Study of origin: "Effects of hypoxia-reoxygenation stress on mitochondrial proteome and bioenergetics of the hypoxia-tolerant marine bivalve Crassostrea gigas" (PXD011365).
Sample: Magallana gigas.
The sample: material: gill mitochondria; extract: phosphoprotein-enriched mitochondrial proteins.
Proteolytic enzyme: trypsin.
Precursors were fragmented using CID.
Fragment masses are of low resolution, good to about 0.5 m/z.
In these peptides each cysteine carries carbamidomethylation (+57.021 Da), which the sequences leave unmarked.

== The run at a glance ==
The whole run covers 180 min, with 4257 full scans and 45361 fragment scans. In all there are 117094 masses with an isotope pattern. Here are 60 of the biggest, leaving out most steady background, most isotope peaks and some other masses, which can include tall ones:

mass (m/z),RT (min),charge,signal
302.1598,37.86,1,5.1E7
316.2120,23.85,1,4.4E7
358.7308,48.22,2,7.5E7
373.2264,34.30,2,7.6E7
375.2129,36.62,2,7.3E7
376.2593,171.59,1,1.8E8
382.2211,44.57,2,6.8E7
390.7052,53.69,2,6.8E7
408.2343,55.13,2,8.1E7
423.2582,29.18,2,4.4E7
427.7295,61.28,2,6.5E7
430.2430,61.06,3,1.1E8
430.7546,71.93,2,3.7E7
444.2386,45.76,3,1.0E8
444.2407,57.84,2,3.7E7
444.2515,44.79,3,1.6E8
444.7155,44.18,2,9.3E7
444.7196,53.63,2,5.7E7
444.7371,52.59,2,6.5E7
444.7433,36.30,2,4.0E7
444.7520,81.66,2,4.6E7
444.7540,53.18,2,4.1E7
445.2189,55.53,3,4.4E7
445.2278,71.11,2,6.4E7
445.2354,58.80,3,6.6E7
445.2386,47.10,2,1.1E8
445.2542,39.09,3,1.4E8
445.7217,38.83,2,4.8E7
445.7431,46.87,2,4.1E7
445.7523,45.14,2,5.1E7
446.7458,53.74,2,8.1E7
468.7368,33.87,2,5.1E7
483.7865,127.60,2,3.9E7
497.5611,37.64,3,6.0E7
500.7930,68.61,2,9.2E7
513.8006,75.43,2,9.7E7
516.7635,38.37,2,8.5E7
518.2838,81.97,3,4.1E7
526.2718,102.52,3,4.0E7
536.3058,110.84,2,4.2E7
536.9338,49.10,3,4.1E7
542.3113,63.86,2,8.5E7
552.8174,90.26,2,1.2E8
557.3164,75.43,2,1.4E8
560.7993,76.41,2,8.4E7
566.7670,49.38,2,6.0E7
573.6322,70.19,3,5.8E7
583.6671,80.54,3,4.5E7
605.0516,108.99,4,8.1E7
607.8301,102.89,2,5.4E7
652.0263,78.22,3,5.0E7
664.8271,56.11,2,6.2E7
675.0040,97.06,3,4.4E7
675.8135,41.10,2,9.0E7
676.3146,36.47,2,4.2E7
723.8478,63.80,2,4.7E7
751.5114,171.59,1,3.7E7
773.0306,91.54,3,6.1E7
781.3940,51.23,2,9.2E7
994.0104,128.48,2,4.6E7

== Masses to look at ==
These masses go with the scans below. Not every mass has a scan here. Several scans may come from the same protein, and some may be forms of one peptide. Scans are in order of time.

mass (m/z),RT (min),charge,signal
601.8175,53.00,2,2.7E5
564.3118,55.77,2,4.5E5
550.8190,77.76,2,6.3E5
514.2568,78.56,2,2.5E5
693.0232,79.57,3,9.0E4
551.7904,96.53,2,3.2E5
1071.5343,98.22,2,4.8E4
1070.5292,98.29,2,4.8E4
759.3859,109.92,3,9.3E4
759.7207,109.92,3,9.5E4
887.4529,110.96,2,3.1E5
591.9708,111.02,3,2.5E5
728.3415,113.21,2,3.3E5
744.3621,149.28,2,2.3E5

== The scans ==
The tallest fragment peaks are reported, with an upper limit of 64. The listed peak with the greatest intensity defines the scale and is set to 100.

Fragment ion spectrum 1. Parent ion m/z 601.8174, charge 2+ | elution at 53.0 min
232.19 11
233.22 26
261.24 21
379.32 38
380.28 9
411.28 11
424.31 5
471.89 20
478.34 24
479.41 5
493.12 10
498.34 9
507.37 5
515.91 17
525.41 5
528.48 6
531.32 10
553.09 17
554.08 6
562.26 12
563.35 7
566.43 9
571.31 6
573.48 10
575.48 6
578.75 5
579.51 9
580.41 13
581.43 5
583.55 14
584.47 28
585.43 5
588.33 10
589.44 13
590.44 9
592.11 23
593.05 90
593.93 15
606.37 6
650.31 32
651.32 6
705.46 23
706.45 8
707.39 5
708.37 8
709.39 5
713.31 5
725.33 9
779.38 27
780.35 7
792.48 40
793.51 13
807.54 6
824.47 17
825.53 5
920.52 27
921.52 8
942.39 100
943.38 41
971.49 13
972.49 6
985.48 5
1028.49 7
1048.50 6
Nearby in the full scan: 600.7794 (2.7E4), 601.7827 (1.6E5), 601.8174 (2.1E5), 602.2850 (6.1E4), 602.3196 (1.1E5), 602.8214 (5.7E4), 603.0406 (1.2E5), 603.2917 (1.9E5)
Peptide candidates:
1. GPQQSVQVFGR (near certain)
Protein: Small ribosomal subunit protein uS9 (CGI_10020961, K1PM50, Magallana gigas)
Assigned peaks: y2 (232.19), y3 (379.32), y3 M+1 (380.28), b4 (411.28), y4 (478.34), y4 M+1 (479.41), b5 (498.34), y10^2 (573.48), b6-NH3 (580.41), b6-NH3 M+1 (581.43), y5-H2O (588.33), precursor-H2O^2 (593.05), y5 (606.37), y6 (705.46), y6 M+1 (706.45), b7-NH3 (708.37), b7 (725.33), y7 (792.48), y7 M+1 (793.51), b8-NH3 (807.54), b8 (824.47), b8 M+1 (825.53), y8 (920.52), y8 M+1 (921.52), b9 (971.49), b9 M+1 (972.49), b10 (1028.49), y9 (1048.50)

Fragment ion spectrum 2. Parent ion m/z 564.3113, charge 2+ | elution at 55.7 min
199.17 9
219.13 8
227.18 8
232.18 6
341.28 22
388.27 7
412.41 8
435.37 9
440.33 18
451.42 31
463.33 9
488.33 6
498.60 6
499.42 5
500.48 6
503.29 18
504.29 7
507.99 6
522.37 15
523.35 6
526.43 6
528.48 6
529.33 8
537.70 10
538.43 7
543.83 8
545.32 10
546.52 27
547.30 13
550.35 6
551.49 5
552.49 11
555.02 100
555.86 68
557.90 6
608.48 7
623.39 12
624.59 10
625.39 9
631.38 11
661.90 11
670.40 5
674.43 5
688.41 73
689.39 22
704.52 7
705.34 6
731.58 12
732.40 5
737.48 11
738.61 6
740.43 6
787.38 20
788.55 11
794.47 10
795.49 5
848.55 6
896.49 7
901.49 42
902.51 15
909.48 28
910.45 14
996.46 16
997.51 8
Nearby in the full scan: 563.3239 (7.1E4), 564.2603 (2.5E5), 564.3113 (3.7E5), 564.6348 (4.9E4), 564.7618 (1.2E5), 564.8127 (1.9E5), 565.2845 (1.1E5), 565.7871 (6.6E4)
Peptide candidates:
1. LINVGQN[+0.9840]GVGR (near certain)
Protein: Large ribosomal subunit protein mL43 (A0A8W8ILX8, Magallana gigas)
Assigned peaks: a2 (199.17), b2 (227.18), y2 (232.18), b3 (341.28), y4 (388.27), a4 (412.41), b4 (440.33), y9^2 (451.42), y5 (503.29), y5 M+1 (504.29), y10^2 (507.99), precursor-H2O^2 (555.02), b6-NH3 (608.48), y6 (631.38), y7-H2O (670.40), y7 (688.41), y7 M+1 (689.39), b7 (740.43), y8 (787.38), y8 M+1 (788.55), b9 (896.49), y9 (901.49), y9 M+1 (902.51)

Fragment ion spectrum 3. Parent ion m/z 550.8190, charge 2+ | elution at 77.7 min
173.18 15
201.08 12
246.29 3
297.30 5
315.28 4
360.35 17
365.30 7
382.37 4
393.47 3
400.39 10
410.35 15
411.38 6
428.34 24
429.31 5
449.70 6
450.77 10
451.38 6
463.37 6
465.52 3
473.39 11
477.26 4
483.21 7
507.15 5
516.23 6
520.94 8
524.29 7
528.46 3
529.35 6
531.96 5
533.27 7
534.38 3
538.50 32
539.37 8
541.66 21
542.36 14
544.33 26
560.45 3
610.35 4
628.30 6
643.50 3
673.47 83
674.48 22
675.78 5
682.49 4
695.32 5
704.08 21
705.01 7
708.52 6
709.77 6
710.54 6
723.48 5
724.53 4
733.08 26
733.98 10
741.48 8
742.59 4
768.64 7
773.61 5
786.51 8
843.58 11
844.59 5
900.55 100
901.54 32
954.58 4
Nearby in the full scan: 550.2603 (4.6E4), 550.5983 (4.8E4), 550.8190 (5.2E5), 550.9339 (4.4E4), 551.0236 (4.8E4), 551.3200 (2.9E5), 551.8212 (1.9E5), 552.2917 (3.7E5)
Peptide candidates:
1. SLGGIEALNVK (near certain)
Protein: ADP-ribosylhydrolase ARH1 (A0A8W8M134, Magallana gigas)
Assigned peaks: a2 (173.18), b2 (201.08), y2 (246.29), b4-H2O (297.30), b4 (315.28), y3 (360.35), b5-H2O (410.35), b5 (428.34), b5 M+1 (429.31), y9^2 (450.77), y4 (473.39), a6 (529.35), y5 (544.33), b7-H2O (610.35), b7 (628.30), y6 (673.47), y6 M+1 (674.48), b8-H2O (723.48), b8 (741.48), b8 M+1 (742.59), y7 (786.51), y8 (843.58), y8 M+1 (844.59), y9 (900.55), y9 M+1 (901.54), b10 (954.58)

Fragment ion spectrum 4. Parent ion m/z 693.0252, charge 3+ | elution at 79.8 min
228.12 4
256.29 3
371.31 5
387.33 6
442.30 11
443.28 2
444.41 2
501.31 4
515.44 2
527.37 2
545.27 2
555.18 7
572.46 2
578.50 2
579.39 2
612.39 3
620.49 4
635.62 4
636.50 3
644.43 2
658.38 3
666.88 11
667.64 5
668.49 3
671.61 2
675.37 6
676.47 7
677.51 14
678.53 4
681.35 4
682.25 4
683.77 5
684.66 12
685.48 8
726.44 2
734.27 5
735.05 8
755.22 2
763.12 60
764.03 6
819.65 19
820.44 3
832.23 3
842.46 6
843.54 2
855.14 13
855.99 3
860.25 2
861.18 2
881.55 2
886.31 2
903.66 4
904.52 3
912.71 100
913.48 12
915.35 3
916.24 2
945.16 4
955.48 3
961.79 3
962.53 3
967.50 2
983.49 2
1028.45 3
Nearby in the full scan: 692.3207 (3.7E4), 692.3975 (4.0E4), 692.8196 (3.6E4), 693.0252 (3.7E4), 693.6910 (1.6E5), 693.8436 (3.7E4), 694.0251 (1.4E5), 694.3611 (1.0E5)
Peptide candidates: no reliable match

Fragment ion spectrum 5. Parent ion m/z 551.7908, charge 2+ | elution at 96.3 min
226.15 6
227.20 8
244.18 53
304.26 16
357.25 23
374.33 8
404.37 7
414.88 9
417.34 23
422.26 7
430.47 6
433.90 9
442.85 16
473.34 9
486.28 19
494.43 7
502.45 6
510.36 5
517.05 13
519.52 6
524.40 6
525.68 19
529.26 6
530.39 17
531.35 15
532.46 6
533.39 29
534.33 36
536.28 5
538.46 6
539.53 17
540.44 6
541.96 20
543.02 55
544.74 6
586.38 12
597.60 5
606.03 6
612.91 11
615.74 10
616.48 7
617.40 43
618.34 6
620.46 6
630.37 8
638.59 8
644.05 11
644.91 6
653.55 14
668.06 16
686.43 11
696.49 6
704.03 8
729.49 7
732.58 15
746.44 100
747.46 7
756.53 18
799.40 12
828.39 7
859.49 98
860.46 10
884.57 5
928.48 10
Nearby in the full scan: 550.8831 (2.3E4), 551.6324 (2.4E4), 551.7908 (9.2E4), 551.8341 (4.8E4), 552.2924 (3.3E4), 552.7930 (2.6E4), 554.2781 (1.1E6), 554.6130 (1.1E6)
Peptide candidates:
1. DQIESLLER (near certain)
Protein: TNFR-Cys domain-containing protein (CGI_10027837, K1QTP2, Magallana gigas)
Assigned peaks: b2-H2O (226.15), b2-NH3 (227.20), b2 (244.18), y2 (304.26), b3 (357.25), y3 (417.34), y7^2 (430.47), b4 (486.28), y8^2 (494.43), y4 (530.39), precursor-H2O^2 (543.02), y5 (617.40), y5 M+1 (618.34), b6 (686.43), y6-NH3 (729.49), y6 (746.44), y6 M+1 (747.46), b7 (799.40), y7 (859.49), y7 M+1 (860.46), b8 (928.48)

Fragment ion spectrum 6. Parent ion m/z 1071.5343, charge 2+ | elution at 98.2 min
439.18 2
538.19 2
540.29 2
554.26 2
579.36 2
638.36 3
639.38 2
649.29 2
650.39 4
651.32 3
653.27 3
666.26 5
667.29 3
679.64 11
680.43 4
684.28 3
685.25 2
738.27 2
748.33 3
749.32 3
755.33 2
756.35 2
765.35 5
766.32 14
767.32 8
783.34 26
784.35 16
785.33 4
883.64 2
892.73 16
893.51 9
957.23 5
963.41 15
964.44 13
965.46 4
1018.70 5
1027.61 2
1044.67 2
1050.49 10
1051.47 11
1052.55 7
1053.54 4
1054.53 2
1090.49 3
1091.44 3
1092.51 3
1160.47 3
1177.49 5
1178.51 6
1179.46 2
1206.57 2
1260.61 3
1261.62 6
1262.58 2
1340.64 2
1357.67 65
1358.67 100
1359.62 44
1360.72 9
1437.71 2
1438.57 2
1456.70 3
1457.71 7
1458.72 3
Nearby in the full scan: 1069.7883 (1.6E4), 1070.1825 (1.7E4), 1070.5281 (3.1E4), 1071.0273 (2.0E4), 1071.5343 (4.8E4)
Peptide candidates:
1. LNEPDDVPPLSPSEAGAIYR at M+2 (very likely)
Protein: TNFR-Cys domain-containing protein (CGI_10027837, K1QTP2, Magallana gigas)
Assigned peaks: y5 (579.36), y6 (650.39), b6-H2O (666.26), y13^2 (679.64), b6 (684.28), b6 M+1 (685.25), a7 (755.33), b7-H2O (765.35), b7-NH3 (766.32), b7-NH3 M+1 (767.32), b7 (783.34), b7 M+1 (784.35), y17^2 (892.73), y9 (963.41), y10 (1050.49), b10 (1090.49), b11-NH3 (1160.47), b11 (1177.49), y12 (1260.61), y13-NH3 (1340.64), y13 (1357.67), y14 (1456.70)

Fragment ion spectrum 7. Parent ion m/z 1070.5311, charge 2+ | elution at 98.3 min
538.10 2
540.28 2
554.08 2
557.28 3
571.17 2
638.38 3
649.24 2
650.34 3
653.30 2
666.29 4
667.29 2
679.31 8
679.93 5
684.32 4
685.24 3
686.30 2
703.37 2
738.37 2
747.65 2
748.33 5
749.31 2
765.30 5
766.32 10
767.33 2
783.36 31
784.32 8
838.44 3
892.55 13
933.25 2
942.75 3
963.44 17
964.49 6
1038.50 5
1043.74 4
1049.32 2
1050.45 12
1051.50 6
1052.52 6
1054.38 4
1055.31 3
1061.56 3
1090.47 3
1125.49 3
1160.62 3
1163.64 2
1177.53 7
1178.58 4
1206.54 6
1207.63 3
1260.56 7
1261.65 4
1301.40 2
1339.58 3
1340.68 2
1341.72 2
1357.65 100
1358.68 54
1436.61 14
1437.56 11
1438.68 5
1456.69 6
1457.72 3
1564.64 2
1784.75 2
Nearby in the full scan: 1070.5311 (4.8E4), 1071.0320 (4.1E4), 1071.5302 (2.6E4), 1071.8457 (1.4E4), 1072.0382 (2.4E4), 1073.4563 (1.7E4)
Peptide candidates:
1. LNEPDDVPPLSPSEAGAIYR (very likely)
Protein: TNFR-Cys domain-containing protein (CGI_10027837, K1QTP2, Magallana gigas)
Assigned peaks: y6 (650.34), b6-H2O (666.29), y13^2 (679.31), b6 (684.32), b7-H2O (765.30), b7-NH3 (766.32), b7-NH3 M+1 (767.33), b7 (783.36), b7 M+1 (784.32), y17^2 (892.55), y9 (963.44), y9 M+1 (964.49), y10 (1050.45), y10 M+1 (1051.50), precursor-H2O^2 (1061.56), b10 (1090.47), b11-NH3 (1160.62), y11 (1163.64), b11 (1177.53), b11 M+1 (1178.58), y12 (1260.56), y12 M+1 (1261.65), y13-H2O (1339.58), y13 (1357.65), y13 M+1 (1358.68), y14 (1456.69), y14 M+1 (1457.72), b18-H2O (1784.75)

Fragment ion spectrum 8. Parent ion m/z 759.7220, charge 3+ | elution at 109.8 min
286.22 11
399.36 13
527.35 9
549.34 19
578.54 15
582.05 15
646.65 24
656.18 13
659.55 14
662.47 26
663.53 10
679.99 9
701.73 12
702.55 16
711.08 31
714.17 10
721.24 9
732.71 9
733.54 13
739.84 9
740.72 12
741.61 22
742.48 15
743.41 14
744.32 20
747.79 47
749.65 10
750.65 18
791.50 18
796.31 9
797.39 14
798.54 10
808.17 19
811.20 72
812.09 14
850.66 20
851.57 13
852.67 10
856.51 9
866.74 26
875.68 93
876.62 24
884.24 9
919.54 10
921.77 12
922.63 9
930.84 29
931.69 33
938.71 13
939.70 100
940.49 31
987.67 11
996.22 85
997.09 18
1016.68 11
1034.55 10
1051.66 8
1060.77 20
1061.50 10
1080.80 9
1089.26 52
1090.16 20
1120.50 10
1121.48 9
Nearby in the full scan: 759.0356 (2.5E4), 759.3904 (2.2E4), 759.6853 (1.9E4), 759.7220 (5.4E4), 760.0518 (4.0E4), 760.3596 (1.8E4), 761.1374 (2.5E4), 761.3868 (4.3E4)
Peptide candidates:
1. VGELQESLEEKDQEINFLR at M+1 (near certain)
Protein: E3 ubiquitin-protein ligase TRAF7 (CGI_10020331, K1R3C4, Magallana gigas)
Assigned peaks: b3 (286.22), b4 (399.36), b5 (527.35), y4 (549.34), y9^2 (582.05), y10^2 (646.65), b6 (656.18), y5 (662.47), y5 M+1 (663.53), y11^2 (711.08), y6 (791.50), b14^2 (808.17), y13^2 (811.20), b8 (856.51), y14^2 (875.68), y7 (919.54), b16^2 (921.77), y15^2 (939.70), y16^2 (996.22), y8 (1034.55), b18^2 or y17-H2O^2 (1051.66), y17^2 (1060.77), y18^2 (1089.26)

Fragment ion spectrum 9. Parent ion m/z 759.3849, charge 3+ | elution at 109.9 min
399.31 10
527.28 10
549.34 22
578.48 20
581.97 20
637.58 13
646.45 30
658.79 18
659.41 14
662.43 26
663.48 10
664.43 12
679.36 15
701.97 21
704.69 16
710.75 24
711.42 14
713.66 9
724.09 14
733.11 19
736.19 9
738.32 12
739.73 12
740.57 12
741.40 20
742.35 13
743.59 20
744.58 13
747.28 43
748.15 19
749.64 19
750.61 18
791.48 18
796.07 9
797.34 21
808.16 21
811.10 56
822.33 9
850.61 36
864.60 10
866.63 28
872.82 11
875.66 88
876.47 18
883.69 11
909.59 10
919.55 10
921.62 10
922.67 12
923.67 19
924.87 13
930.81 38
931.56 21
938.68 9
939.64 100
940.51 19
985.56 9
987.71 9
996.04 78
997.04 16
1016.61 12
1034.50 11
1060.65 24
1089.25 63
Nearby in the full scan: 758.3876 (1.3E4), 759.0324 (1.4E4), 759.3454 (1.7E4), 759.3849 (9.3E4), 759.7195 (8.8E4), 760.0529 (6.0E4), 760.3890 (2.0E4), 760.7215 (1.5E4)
Peptide candidates:
1. VGELQESLEEKDQEINFLR (near certain)
Protein: E3 ubiquitin-protein ligase TRAF7 (CGI_10020331, K1R3C4, Magallana gigas)
Assigned peaks: b4 (399.31), b5 (527.28), y4 (549.34), y9^2 (581.97), y10^2 (646.45), y5 (662.43), y5 M+1 (663.48), b12^2 (679.36), y6 (791.48), b14^2 (808.16), y13^2 (811.10), b15^2 (864.60), y14^2 (875.66), y7 (919.55), b16^2 (921.62), y15^2 (939.64), b9 (985.56), y16^2 (996.04), y8 (1034.50), y17^2 (1060.65), y18^2 (1089.25)

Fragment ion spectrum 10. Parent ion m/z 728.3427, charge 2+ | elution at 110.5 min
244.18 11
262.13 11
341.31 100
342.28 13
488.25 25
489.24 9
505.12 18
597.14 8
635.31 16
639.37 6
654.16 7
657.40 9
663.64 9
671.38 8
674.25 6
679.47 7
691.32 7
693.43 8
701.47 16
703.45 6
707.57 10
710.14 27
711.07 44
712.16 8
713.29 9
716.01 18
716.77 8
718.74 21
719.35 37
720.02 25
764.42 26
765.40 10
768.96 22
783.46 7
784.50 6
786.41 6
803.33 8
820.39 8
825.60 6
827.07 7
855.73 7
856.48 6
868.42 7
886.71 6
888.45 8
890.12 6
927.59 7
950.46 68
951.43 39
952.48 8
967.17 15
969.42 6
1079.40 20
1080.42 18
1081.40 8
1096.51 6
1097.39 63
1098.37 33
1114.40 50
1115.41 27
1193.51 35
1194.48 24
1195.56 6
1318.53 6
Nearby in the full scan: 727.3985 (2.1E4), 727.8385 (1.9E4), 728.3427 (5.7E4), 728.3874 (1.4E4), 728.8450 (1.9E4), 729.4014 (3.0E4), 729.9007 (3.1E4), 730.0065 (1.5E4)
Peptide candidates: unassigned

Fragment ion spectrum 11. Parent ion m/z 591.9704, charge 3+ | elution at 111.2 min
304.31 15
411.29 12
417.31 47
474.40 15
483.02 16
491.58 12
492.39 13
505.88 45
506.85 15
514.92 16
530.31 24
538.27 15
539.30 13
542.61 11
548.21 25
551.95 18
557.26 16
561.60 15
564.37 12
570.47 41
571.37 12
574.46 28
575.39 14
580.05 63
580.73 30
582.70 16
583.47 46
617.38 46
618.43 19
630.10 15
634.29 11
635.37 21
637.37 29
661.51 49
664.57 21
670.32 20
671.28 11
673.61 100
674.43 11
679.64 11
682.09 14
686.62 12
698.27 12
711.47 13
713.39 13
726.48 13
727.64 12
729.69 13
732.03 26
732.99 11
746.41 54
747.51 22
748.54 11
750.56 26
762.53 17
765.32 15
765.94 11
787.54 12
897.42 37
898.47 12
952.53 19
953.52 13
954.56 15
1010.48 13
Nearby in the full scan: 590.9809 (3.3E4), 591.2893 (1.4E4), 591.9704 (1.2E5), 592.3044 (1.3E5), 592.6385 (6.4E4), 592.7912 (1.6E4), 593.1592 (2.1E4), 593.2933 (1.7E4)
Against scan 5, the neutral mass is about 671.32 Da heavier. Recurring here: scan 5's y2, y3, y4, y5 and y6.
Peptide candidates:
1. EDALSRDQIESLLER (near certain)
Protein: TNFR-Cys domain-containing protein (CGI_10027837, K1QTP2, Magallana gigas)
Assigned peaks: y2 (304.31), b4-H2O (411.29), y3 (417.31), b9-H2O^2 (505.88), b9^2 (514.92), y4 (530.31), y9^2 (551.95), b10-H2O^2 (570.47), y5 (617.38), y5 M+1 (618.43), y10^2 (630.10), y11^2 (673.61), b12^2 (679.64), y6 (746.41), y6 M+1 (747.51)

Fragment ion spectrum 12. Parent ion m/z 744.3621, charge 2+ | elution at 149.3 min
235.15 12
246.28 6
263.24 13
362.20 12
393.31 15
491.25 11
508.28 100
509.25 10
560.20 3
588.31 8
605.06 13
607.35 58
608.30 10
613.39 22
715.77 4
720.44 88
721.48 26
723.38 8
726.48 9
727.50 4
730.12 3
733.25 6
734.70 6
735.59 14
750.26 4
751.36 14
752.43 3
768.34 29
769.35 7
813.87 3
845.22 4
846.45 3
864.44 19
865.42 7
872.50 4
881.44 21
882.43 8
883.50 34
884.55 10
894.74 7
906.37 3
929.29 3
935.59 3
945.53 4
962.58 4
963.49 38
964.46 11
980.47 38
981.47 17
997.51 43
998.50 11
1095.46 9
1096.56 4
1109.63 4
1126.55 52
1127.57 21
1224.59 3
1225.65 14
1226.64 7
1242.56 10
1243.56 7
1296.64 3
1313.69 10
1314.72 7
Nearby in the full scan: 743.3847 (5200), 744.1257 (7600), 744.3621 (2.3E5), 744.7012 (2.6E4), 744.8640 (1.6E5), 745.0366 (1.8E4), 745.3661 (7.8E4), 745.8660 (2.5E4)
Peptide candidates:
1. DFVENYLVDFAR (near certain)
Protein: Large ribosomal subunit protein mL43 (A0A8W8ILX8, Magallana gigas)
Assigned peaks: a2 (235.15), y2 (246.28), b2 (263.24), b3 (362.20), y3 (393.31), b4 (491.25), y4 (508.28), y4 M+1 (509.25), b5-NH3 (588.31), y5 (607.35), y5 M+1 (608.30), y10^2 (613.39), y6 (720.44), y6 M+1 (721.48), precursor-H2O^2 (735.59), b6-H2O (750.26), b6-NH3 (751.36), b6-NH3 M+1 (752.43), b6 (768.34), b6 M+1 (769.35), b7-NH3 (864.44), b7 (881.44), b7 M+1 (882.43), y7 (883.50), y7 M+1 (884.55), b8-H2O (962.58), b8-NH3 (963.49), b8-NH3 M+1 (964.46), b8 (980.47), b8 M+1 (981.47), y8 (997.51), y8 M+1 (998.50), b9 (1095.46), b9 M+1 (1096.56), y9-NH3 (1109.63), y9 (1126.55), y9 M+1 (1127.57), b10-H2O (1224.59), y10 (1225.65), y10 M+1 (1226.64), b10 (1242.56), b10 M+1 (1243.56), b11-NH3 (1296.64), b11 (1313.69), b11 M+1 (1314.72)

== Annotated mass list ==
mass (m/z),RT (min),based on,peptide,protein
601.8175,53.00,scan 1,GPQQSVQVFGR,Small ribosomal subunit protein uS9 (K1PM50)
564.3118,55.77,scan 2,LINVGQN[+0.9840]GVGR,Large ribosomal subunit protein mL43 (A0A8W8ILX8)
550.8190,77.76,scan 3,SLGGIEALNVK,ADP-ribosylhydrolase ARH1 (A0A8W8M134)
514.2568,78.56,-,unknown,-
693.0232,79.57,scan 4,unknown,-
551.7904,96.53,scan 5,DQIESLLER,TNFR-Cys domain-containing protein (K1QTP2)
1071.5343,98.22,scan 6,LNEPDDVPPLSPSEAGAIYR at M+2,TNFR-Cys domain-containing protein (K1QTP2)
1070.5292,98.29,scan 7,LNEPDDVPPLSPSEAGAIYR,TNFR-Cys domain-containing protein (K1QTP2)
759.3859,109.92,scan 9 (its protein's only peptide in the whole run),VGELQESLEEKDQEINFLR,E3 ubiquitin-protein ligase TRAF7 (K1R3C4) (rests on one peptide)
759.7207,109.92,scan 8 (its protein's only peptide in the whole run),VGELQESLEEKDQEINFLR at M+1,E3 ubiquitin-protein ligase TRAF7 (K1R3C4) (rests on one peptide)
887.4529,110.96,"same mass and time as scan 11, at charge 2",EDALSRDQIESLLER,TNFR-Cys domain-containing protein (K1QTP2)
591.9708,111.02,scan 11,EDALSRDQIESLLER,TNFR-Cys domain-containing protein (K1QTP2)
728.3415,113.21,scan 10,unknown,-
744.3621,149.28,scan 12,DFVENYLVDFAR,Large ribosomal subunit protein mL43 (A0A8W8ILX8)

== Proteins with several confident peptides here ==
- Scans 2 and 12: 2 peptides of Large ribosomal subunit protein mL43 (A0A8W8ILX8, Magallana gigas). These scans cover residues 11-21 and 45-56 of its 190 residues.
- Scans 5, 6, 7 and 11: 3 peptides of TNFR-Cys domain-containing protein (CGI_10027837, K1QTP2, Magallana gigas). These scans cover residues 239-253 and 437-456 of its 490 residues.